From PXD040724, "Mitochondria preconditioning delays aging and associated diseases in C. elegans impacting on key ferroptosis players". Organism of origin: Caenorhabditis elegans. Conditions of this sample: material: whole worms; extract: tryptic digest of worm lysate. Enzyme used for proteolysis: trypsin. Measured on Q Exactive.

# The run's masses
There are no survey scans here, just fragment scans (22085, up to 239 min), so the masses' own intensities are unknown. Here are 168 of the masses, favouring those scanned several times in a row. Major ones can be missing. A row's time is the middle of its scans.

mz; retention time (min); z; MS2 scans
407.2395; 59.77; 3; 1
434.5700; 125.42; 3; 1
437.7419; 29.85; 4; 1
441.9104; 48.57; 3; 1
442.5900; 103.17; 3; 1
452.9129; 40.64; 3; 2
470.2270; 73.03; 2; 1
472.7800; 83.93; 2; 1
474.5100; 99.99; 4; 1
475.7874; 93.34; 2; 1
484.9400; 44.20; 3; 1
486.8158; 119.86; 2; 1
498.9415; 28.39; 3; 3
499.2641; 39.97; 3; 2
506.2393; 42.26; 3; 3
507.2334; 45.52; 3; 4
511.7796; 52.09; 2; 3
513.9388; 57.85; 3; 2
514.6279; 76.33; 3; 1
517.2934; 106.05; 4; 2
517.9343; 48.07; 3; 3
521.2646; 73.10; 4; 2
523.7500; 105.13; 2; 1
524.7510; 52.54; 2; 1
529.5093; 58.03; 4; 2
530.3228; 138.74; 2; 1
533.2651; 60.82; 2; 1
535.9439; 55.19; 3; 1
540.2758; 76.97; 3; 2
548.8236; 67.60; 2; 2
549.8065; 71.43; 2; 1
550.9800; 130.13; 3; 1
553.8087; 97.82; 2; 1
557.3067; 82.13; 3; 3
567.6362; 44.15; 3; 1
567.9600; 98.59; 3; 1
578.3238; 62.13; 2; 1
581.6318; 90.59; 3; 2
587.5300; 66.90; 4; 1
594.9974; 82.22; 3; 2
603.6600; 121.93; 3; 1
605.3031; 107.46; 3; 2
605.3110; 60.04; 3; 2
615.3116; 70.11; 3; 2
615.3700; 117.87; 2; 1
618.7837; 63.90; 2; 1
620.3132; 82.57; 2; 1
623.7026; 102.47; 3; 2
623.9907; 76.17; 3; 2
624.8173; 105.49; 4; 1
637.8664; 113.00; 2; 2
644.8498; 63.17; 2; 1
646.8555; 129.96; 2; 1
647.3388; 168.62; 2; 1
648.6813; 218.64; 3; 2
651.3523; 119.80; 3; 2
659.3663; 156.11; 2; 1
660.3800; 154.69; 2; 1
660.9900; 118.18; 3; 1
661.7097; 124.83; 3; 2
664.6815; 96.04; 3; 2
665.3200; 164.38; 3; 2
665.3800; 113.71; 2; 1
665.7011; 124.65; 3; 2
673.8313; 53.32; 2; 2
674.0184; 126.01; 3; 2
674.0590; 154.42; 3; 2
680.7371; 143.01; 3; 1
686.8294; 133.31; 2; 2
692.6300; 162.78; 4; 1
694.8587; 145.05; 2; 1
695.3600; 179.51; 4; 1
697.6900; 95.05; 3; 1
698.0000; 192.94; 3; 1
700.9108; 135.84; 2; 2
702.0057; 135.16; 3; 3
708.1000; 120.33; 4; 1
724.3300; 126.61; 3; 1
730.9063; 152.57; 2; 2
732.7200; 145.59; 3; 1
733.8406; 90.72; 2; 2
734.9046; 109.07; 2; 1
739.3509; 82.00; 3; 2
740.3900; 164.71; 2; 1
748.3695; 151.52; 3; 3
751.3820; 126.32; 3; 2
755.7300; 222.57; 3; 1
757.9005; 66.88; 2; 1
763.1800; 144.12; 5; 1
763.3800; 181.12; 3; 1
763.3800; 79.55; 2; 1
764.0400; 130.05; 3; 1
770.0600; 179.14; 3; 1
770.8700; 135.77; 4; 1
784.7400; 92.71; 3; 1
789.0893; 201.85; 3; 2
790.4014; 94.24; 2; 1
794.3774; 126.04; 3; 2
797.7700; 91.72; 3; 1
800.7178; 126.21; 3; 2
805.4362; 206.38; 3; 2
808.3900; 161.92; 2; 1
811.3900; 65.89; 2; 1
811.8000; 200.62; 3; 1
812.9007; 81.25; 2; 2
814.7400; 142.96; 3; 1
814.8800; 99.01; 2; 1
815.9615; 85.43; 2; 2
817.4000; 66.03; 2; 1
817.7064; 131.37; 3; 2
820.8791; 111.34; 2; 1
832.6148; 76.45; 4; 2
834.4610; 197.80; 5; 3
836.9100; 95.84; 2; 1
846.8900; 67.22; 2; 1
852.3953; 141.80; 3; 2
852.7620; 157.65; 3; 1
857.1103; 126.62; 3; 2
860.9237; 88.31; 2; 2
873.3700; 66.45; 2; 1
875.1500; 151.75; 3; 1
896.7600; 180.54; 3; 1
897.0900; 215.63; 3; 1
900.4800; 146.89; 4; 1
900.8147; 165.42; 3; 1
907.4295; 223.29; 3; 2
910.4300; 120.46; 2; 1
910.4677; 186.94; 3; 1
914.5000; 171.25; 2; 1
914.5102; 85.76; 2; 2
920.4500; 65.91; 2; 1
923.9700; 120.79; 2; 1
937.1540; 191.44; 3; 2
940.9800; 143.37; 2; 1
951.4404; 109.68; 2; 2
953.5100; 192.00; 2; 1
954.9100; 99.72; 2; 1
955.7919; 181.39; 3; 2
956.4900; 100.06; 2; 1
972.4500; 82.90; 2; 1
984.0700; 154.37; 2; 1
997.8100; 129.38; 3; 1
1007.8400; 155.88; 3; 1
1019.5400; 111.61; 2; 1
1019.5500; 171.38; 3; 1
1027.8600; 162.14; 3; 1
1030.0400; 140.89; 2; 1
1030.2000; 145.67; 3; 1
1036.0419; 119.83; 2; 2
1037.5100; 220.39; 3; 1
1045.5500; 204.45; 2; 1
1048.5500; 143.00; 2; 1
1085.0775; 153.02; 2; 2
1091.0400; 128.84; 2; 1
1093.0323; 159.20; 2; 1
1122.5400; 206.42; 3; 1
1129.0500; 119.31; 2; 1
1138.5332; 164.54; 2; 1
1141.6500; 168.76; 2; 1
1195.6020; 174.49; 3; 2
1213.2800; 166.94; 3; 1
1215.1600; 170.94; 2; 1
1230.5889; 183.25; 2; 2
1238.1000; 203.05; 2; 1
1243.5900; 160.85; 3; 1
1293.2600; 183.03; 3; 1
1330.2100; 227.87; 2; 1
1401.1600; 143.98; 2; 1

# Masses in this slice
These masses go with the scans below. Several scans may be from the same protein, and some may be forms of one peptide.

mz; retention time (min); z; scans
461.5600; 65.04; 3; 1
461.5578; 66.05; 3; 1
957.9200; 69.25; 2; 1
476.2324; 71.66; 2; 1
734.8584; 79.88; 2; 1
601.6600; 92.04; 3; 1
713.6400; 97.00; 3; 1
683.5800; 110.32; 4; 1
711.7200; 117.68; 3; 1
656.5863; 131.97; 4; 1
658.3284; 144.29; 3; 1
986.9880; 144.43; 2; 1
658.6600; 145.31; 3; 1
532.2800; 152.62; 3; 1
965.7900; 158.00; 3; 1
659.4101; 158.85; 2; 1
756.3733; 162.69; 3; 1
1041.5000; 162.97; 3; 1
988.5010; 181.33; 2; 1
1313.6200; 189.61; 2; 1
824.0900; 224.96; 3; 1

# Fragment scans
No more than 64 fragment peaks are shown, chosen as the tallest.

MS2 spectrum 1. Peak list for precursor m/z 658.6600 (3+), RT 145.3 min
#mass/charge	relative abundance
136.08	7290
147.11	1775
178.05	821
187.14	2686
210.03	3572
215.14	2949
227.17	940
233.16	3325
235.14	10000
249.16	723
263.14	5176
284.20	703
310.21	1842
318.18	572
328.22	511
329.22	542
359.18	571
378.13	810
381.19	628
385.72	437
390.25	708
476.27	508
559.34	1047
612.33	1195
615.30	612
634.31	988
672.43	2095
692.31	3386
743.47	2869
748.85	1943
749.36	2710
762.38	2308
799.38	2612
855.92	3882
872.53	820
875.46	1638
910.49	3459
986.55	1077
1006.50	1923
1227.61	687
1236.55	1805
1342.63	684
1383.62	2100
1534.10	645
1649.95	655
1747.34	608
Peptide call: YVLTLFDDMLQEDKSR with an M+1 precursor, 0.99
Fragment annotation:
136.08	imm(Y)
187.14	LT-CO internal
215.14	LT internal
235.14	a2
263.14	b2
310.21	LTL-H2O internal
328.22	LTL internal
378.13	FDD internal
390.25	y3
634.31	y5
692.31	y11^2
748.85	y12^2
749.36	y12^2 isotope
762.38	y6
799.38	y13^2
855.92	y14^2
875.46	y7
1006.50	y8
1236.55	y10
1383.62	y11

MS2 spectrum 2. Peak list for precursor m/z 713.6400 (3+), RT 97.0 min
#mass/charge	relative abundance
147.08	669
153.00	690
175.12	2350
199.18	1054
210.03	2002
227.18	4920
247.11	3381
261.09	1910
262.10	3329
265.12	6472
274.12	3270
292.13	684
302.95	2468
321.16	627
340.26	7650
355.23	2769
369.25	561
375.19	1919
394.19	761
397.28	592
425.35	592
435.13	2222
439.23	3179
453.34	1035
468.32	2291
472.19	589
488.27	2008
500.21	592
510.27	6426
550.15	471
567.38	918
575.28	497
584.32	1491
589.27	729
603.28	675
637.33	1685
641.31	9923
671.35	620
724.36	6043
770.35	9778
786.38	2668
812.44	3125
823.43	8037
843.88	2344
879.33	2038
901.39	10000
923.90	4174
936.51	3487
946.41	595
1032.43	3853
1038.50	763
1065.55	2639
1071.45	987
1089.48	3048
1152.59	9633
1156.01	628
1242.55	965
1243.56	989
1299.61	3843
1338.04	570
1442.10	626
Peptide call: EYC[Carbamidomethyl]DSGKGPLMMEMATYR, 0.99
Fragment annotation:
175.12	y1
261.09	ME internal
265.12	a2
321.16	y5^2
435.13	b3-H2O
439.23	y3
510.27	y4
550.15	b4-H2O
641.31	y5
770.35	y6
843.88	y15^2
879.33	b8-H2O
901.39	y7
923.90	y16^2
1032.43	y8
1242.55	y10

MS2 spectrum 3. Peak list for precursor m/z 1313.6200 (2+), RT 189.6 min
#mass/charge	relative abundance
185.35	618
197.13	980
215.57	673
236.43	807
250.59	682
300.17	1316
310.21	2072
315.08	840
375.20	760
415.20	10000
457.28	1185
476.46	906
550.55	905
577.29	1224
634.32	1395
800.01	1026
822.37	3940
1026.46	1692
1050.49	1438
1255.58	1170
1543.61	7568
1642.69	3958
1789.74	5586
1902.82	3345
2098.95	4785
Peptide call: LWDLPVLFVC[Carbamidomethyl]ENNGFGMGTTAER, 0.99
Fragment annotation:
197.13	PV internal
300.17	b2
310.21	LPV internal
375.20	y3
415.20	b3
457.28	PVLF internal
577.29	y5
634.32	y6
822.37	y8
1026.46	y10
1543.61	y14
1642.69	y15
1789.74	y16
1902.82	y17
2098.95	y19

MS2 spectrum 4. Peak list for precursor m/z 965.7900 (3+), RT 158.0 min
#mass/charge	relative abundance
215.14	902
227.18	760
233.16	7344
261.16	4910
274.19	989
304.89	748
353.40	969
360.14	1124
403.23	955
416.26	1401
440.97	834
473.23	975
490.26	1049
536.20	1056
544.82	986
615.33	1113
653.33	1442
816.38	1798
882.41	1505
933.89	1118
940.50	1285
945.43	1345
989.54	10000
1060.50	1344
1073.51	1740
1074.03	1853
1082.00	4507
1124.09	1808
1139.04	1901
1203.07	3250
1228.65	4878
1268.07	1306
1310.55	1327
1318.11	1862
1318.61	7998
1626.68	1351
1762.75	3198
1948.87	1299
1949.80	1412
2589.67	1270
Peptide call: FLTEELTLSVHDLSSYDEYYSEVR, 0.99
Fragment annotation:
215.14	LT internal
233.16	a2
261.16	b2
274.19	y2
360.14	TEE internal
403.23	y3
473.23	b4-H2O
490.26	y4
653.33	y5
816.38	y6
945.43	y7
1082.00	y18^2
1203.07	y20^2
1310.55	y10
1318.11	y22^2
1762.75	y14
1948.87	y16

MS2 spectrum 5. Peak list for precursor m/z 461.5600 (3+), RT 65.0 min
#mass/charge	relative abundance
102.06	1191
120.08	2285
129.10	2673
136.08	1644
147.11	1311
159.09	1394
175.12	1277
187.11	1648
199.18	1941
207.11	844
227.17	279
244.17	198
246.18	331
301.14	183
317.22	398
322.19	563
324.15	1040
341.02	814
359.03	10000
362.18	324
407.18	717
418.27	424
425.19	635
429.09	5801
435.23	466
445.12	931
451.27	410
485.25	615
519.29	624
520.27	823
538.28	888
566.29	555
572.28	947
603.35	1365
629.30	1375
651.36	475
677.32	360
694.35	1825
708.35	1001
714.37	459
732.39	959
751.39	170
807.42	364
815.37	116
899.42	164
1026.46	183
Peptide call: NNKPNWGSYFR, 0.99
Fragment annotation:
120.08	imm(F)
136.08	imm(Y)
159.09	imm(W)
175.12	y1
322.19	y2
485.25	y3
572.28	y4
629.30	y5
815.37	y6
1026.46	y8
Probable second peptide in the scan: WHTLIEANTAVK (3+), giving y1 147.11, y2 246.18, y3 317.22, b2 324.15, y4 418.27, b3 425.19, b4 538.28, y6 603.35, b5 651.36, y7 732.39

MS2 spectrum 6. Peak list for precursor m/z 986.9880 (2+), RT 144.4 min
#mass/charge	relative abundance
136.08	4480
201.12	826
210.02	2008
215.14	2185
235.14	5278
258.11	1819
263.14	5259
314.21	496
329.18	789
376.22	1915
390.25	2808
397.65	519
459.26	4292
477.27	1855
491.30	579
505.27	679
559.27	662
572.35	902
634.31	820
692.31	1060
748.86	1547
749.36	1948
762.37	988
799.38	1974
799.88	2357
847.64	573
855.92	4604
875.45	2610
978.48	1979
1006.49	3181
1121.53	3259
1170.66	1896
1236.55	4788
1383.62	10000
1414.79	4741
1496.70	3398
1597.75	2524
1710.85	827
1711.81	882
Peptide call: YVLTLFDDMLQEDKSR, 0.99
Fragment annotation:
136.08	imm(Y)
215.14	LT internal
235.14	a2
258.11	QE internal
263.14	b2
314.21	VLT internal
376.22	b3
390.25	y3
459.26	b4-H2O
477.27	b4
505.27	y4
572.35	b5-H2O
634.31	y5
692.31	y11^2
748.86	y12^2
749.36	y12^2 isotope
762.37	y6
799.38	y13^2
799.88	y13^2 isotope
855.92	y14^2
875.45	y7
978.48	precursor-NH3^2
1006.49	y8
1121.53	y9
1236.55	y10
1383.62	y11
1496.70	y12
1597.75	y13
1710.85	y14
1711.81	b14

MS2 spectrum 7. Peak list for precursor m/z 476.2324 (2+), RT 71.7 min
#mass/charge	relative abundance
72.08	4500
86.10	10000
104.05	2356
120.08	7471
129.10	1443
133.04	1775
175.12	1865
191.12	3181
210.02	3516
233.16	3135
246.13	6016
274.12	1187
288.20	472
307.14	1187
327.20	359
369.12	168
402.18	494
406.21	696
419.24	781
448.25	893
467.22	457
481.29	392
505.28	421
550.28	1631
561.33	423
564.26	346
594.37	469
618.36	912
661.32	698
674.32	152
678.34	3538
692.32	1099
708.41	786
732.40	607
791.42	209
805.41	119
Peptide call: C[Carbamidomethyl]LQMMLR, 0.99
Fragment annotation:
86.10	imm(L/I)
104.05	imm(M)
133.04	a1
175.12	y1
246.13	a2
274.12	b2
288.20	y2
402.18	b3
419.24	y3
467.22	precursor-H2O^2
550.28	y4
661.32	y5-NH3
678.34	y5
791.42	y6

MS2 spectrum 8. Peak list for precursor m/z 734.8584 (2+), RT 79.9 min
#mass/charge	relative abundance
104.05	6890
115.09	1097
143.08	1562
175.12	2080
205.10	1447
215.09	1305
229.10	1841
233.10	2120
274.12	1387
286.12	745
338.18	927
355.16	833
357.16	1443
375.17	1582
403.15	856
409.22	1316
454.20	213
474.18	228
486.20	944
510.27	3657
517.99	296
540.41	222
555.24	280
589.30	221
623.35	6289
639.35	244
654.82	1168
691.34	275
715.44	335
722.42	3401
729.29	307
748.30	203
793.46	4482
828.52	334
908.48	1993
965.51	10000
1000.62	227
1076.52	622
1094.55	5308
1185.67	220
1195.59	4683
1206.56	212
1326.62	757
Peptide call: AAMTEGDAVITAYR, 0.99
Fragment annotation:
104.05	imm(M)
115.09	a2
143.08	b2
175.12	y1
205.10	MT-CO internal
215.09	MT-H2O internal
233.10	MT internal
274.12	b3
338.18	y2
357.16	b4-H2O
375.17	b4
403.15	TEGD internal
409.22	y3
486.20	b5-H2O
510.27	y4
589.30	y11-H2O^2
623.35	y5
654.82	y12-H2O^2
722.42	y6
729.29	b8-H2O
793.46	y7
908.48	y8
965.51	y9
1094.55	y10
1195.59	y11

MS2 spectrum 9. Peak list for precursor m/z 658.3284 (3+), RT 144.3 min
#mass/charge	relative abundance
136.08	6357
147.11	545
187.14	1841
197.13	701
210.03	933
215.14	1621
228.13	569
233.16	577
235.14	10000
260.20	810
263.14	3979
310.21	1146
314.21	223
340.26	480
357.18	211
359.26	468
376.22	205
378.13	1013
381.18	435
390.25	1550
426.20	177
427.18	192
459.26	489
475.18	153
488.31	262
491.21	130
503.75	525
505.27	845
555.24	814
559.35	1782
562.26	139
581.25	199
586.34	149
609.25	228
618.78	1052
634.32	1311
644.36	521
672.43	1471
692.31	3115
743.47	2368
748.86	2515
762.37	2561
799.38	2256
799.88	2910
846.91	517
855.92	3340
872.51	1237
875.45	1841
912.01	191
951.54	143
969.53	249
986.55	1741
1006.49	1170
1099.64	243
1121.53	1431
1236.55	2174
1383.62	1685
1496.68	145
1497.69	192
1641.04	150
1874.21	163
Same neutral mass as scan 6, at another charge and at about the same time. Shared peaks include scan 6's y8, y9, y10, y11, y11^2, y12^2, y13^2 and y14^2.
Peptide call: YVLTLFDDMLQEDKSR, 0.99
Fragment annotation:
136.08	imm(Y)
187.14	LT-CO internal
197.13	LT-H2O internal
215.14	LT internal
235.14	a2
263.14	b2
314.21	VLT internal
376.22	b3
378.13	FDD internal
390.25	y3
459.26	b4-H2O
491.21	LFDD internal
503.75	y8^2
505.27	y4
618.78	y10^2
634.32	y5
692.31	y11^2
748.86	y12^2
762.37	y6
799.38	y13^2
799.88	y13^2 isotope
846.91	y14-H2O^2
855.92	y14^2
875.45	y7
1006.49	y8
1121.53	y9
1236.55	y10
1383.62	y11
Probable second peptide in the scan: ESLNEAIAEVLK (2+), giving y1 147.11, y2 260.20, y3 359.26, y4 488.31, y5 559.35, y6 672.43, y7 743.47, y8 872.51, y9 986.55, y10 1099.64

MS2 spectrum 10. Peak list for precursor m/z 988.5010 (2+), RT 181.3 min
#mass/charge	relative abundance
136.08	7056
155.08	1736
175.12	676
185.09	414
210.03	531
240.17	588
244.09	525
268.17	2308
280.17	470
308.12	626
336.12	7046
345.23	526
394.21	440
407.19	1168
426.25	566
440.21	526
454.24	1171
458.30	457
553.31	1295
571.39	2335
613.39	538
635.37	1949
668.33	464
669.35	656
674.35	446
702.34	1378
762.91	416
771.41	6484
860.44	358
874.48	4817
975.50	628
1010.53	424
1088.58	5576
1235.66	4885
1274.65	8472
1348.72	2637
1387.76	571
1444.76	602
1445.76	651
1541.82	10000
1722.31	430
Peptide call: GDYVPGIWVDGMDILAVR, 0.99
Fragment annotation:
136.08	imm(Y)
155.08	PG internal
175.12	y1
268.17	PGI internal
308.12	a3
336.12	b3
345.23	y3
454.24	PGIW internal
458.30	y4
553.31	PGIWV internal
571.39	y5
674.35	a7
702.34	b7
771.41	y14^2
874.48	y8
1088.58	y10
1274.65	y11
1444.76	y13
1445.76	y13 isotope
1541.82	y14

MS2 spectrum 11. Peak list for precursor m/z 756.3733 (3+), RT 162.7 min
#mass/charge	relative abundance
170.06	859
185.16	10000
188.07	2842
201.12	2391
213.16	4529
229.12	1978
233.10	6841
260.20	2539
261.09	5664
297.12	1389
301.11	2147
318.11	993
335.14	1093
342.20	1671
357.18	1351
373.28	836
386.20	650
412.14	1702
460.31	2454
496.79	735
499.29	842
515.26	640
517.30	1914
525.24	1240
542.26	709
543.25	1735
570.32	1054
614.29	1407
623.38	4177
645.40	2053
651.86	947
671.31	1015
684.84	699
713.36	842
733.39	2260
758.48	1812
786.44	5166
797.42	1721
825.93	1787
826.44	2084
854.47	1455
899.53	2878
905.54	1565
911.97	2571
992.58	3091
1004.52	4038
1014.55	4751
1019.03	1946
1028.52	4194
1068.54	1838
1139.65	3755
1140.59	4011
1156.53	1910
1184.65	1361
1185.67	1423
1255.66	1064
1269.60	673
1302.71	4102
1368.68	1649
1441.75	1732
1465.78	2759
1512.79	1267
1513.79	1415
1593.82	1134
Peptide call: MEGQDLQYYFSFLKEQLK, 0.99
Fragment annotation:
233.10	a2
260.20	y2
261.09	b2
318.11	b3
357.18	QDL internal
386.20	KEQ internal
496.79	y8^2
499.29	y4-H2O
517.30	y4
570.32	y9^2
645.40	y5
651.86	y10^2
733.39	y11^2
758.48	y6
797.42	y12^2
905.54	y7
992.58	y8
1068.54	y17^2
1139.65	y9
1302.71	y10
1465.78	y11
1593.82	y12

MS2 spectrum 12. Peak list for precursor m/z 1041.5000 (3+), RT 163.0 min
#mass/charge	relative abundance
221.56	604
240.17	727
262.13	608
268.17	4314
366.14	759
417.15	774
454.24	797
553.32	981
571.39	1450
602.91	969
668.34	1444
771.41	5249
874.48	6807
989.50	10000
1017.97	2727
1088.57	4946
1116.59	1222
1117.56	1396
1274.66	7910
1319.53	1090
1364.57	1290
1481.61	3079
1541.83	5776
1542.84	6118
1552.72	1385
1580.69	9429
Peptide call: SSASTEYYTRGDYVPGIWVDGMDILAVR with an M+1 precursor, 0.30 / SSASTEYYTR[Deamidated]GDYVPGIWVDGMDILAVR, 0.10
Fragment annotation (top candidate):
268.17	PGI internal
454.24	PGIW internal
553.32	PGIWV internal
571.39	y5
668.34	PGIWVD internal
771.41	y14^2
874.48	y8
989.50	y9
1088.57	y10
1274.66	y11
1481.61	b13
1541.83	y14
1542.84	y14 isotope
1580.69	b14

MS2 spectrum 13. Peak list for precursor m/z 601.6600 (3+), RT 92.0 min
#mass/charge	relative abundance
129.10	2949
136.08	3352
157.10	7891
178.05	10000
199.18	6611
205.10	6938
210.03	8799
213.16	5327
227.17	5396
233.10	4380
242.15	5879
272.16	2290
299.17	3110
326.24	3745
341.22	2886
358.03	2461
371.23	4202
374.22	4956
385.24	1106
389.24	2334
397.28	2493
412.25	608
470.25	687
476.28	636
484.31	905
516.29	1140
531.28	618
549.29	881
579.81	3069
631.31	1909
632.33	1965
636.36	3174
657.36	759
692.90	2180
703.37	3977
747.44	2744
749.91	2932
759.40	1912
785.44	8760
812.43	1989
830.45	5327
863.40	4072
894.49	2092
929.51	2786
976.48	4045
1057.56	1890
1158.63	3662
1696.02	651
Peptide call: TMANLITQVAKDQNVR with an M+1 precursor, 0.99
Fragment annotation:
205.10	a2
233.10	b2
299.17	ANL internal
341.22	NLI internal
412.25	ANLI internal
516.29	y4
579.81	y10^2
631.31	y5
636.36	y11^2
692.90	y12^2
749.91	y13^2
759.40	y6
785.44	y14^2
812.43	y7-H2O
830.45	y7
929.51	y8
1057.56	y9
1158.63	y10

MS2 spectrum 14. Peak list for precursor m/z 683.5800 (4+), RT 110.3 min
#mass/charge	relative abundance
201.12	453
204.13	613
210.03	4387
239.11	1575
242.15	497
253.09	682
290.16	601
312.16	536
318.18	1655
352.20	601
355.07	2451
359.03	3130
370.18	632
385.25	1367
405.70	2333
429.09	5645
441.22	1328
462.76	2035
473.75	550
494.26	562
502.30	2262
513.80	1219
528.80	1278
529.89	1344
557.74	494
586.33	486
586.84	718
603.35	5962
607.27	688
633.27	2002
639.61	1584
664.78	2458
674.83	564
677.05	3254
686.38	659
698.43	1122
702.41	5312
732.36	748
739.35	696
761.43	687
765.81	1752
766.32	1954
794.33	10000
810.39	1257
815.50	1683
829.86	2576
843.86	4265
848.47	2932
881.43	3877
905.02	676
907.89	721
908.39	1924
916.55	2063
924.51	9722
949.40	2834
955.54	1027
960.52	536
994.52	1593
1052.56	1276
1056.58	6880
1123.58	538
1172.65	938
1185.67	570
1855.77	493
Peptide call: HDEYRHEFVDSDGVQTLVTALNGK with an M+1 precursor, 0.90 / HDEYRHEFVDSDGVQ[Deamidated]TLVTALNGK, 0.10
Fragment annotation (top candidate):
204.13	y2
253.09	b2
318.18	y3
502.30	y5
513.80	y10-H2O^2
529.89	b13^3
557.74	b8^2
603.35	y6
607.27	b9^2
664.78	b10^2
702.41	y7
765.81	b12^2
766.32	b12^2 isotope
794.33	b13^2
815.50	y8
843.86	b14^2
907.89	b15^2
908.39	b15^2 isotope
916.55	y9
949.40	b7-H2O

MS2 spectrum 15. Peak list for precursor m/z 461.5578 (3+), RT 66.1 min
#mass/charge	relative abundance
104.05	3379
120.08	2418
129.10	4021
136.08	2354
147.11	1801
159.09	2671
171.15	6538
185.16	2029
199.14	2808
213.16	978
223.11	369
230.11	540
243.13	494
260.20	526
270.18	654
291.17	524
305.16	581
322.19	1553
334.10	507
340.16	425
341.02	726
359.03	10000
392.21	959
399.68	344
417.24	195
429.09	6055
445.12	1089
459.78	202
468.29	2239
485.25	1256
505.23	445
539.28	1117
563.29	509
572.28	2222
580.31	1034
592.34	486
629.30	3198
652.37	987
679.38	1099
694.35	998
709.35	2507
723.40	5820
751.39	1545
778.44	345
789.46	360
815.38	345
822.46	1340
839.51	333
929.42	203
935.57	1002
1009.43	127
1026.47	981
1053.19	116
The same precursor as scan 5. The peaks in common include scan 5's y2, y3, y4, y5, y6 and y8.
Peptide call: NNKPNWGSYFR, 0.99
Fragment annotation:
120.08	imm(F)
136.08	imm(Y)
159.09	imm(W)
305.16	y2-NH3
322.19	y2
340.16	b3-NH3
399.68	y6-NH3^2
485.25	y3
572.28	y4
629.30	y5
815.38	y6
929.42	y7
1026.47	y8
Probable second peptide in the scan: VVALFTGSK (2+), giving y1 147.11, b2 199.14, b3 270.18, y3 291.17, y4 392.21, y5 539.28, y6 652.37, y7 723.40

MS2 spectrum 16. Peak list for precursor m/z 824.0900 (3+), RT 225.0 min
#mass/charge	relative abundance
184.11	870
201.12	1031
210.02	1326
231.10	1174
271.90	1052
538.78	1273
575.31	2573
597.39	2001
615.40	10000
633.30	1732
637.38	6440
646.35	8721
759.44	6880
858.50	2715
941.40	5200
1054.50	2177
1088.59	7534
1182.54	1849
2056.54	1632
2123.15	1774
Peptide call: C[Carbamidomethyl]HGWTWLLGATVTEVLAELTGR, 0.90
Fragment annotation:
201.12	TV internal
231.10	TE internal
575.31	y5
633.30	b11-H2O^2
646.35	y6
759.44	y7
858.50	y8
941.40	b7
1054.50	b8
1088.59	y10
1182.54	b10

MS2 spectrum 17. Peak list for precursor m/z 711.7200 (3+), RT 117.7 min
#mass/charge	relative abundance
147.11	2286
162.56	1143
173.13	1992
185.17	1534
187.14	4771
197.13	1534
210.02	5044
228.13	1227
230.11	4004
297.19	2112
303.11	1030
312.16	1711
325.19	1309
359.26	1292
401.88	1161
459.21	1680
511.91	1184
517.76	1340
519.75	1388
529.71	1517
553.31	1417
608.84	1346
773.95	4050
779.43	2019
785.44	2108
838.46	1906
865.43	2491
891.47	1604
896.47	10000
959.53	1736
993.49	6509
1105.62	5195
Peptide call: GATIDETIVQPFKTSADVLK, 0.90
Fragment annotation:
147.11	y1
230.11	b3
325.19	b4-H2O
359.26	y3
459.21	TIDE internal
553.31	y10^2
773.95	y14^2
838.46	y15^2
1105.62	y10

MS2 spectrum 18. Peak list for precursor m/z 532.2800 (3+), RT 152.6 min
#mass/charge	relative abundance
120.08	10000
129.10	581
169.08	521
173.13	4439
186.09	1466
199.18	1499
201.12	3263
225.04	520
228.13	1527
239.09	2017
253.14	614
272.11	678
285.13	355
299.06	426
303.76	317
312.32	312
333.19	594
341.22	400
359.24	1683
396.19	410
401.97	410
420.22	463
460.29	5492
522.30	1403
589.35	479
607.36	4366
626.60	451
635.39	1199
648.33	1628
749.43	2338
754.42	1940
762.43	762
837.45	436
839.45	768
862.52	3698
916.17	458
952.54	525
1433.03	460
Peptide call: ANLNIDEAFFTLAR, 0.90
Fragment annotation:
120.08	imm(F)
186.09	b2
228.13	NL internal
359.24	y3
396.19	b4-NH3
460.29	y4
589.35	y5-H2O
607.36	y5
754.42	y6

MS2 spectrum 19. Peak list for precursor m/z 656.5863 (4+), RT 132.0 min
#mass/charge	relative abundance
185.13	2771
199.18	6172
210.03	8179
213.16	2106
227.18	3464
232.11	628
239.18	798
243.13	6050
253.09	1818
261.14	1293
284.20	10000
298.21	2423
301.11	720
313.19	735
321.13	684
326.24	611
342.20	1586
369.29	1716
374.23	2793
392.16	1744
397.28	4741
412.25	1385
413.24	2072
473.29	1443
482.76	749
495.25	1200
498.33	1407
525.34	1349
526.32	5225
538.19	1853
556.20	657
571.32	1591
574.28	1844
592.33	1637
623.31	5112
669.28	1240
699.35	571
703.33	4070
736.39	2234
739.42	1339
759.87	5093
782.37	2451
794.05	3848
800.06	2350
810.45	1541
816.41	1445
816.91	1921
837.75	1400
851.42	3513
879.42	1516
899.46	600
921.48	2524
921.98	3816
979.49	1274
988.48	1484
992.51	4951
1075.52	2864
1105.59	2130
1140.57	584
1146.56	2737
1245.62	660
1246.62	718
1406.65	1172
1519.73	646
Peptide call: LLESSHDPLILC[Carbamidomethyl]VASHDIGEYVR, 0.99
Fragment annotation:
199.18	a2
227.18	b2
623.31	y5
703.33	y12^2
736.39	y6
759.87	y13^2
782.37	b7
816.41	y14^2
816.91	y14^2 isotope
851.42	y7
879.42	b8
921.48	y16^2
921.98	y16^2 isotope
988.48	y8
992.51	b9
1075.52	y9
1105.59	b10
1146.56	y10
1245.62	y11
1246.62	y22-H2O^2

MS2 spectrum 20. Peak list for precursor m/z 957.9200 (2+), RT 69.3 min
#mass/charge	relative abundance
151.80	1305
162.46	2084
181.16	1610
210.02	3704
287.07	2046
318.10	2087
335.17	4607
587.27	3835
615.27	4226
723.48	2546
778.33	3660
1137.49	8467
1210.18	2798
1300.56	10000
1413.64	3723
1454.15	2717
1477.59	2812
Peptide call: GFC[Carbamidomethyl]HLYSGQEAC[Carbamidomethyl]AVGMK, 0.90
Fragment annotation:
335.17	y3
587.27	a5
615.27	b5
778.33	b6
1137.49	y11
1300.56	y12
1413.64	y13

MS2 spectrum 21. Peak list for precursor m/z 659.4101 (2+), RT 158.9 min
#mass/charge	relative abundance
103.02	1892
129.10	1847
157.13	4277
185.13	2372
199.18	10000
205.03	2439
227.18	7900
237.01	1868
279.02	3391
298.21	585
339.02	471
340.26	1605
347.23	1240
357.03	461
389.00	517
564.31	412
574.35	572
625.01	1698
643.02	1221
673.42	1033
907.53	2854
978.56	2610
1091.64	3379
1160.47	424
Peptide call: IILASFVNILSK, 0.99
Fragment annotation:
129.10	y1-H2O
157.13	LA-CO internal
185.13	LA internal
199.18	a2
227.18	b2
298.21	ILA internal
340.26	b3
347.23	y3
574.35	y5
673.42	y6
907.53	y8
978.56	y9
1091.64	y10

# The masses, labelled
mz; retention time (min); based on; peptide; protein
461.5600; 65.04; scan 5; NNKPNWGSYFR; vha-15
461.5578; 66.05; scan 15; NNKPNWGSYFR; vha-15
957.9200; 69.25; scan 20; GFC[Carbamidomethyl]HLYSGQEAC[Carbamidomethyl]AVGMK; pdha-1
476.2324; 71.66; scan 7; C[Carbamidomethyl]LQMMLR; vha-15
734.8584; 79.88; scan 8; AAMTEGDAVITAYR; pdha-1
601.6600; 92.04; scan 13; TMANLITQVAKDQNVR with an M+1 precursor; vha-15
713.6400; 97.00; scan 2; EYC[Carbamidomethyl]DSGKGPLMMEMATYR; pdha-1
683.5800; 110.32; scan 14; HDEYRHEFVDSDGVQTLVTALNGK with an M+1 precursor; vha-15
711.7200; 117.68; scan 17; GATIDETIVQPFKTSADVLK; pdha-1
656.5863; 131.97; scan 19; LLESSHDPLILC[Carbamidomethyl]VASHDIGEYVR; vha-15
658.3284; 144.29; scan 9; YVLTLFDDMLQEDKSR; vha-15
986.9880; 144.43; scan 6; YVLTLFDDMLQEDKSR; vha-15
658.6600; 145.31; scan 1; YVLTLFDDMLQEDKSR with an M+1 precursor; vha-15
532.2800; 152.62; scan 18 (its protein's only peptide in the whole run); ANLNIDEAFFTLAR; rab-8 (rests on one peptide)
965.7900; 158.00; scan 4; FLTEELTLSVHDLSSYDEYYSEVR; vha-15
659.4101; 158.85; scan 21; IILASFVNILSK; vha-15
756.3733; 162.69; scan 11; MEGQDLQYYFSFLKEQLK; vha-15
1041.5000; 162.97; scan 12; SSASTEYYTRGDYVPGIWVDGMDILAVR with an M+1 precursor (only a guess); pdha-1, if the peptide is right
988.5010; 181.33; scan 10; GDYVPGIWVDGMDILAVR; pdha-1
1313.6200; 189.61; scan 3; LWDLPVLFVC[Carbamidomethyl]ENNGFGMGTTAER; pdha-1
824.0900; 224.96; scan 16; C[Carbamidomethyl]HGWTWLLGATVTEVLAELTGR; pdha-1

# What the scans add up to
- Scans 1, 4, 5, 6, 7, 9, 11, 13, 14, 15, 19 and 21: 9 peptides of Probable V-type proton ATPase subunit H 2 (vha-15, Q22494). These scans cover residues 30-40, 80-111, 160-177, 191-221, 271-282, 324-347 and 384-406 of its 470 residues.
- Scans 2, 3, 8, 10, 16, 17 and 20: 7 peptides of Probable pyruvate dehydrogenase E1 component subunit alpha, mitochondrial (pdha-1, P52899). These scans cover residues 83-135, 207-229, 240-257, 265-282 and 373-392 of its 397 residues. Scan 12 may belong here too.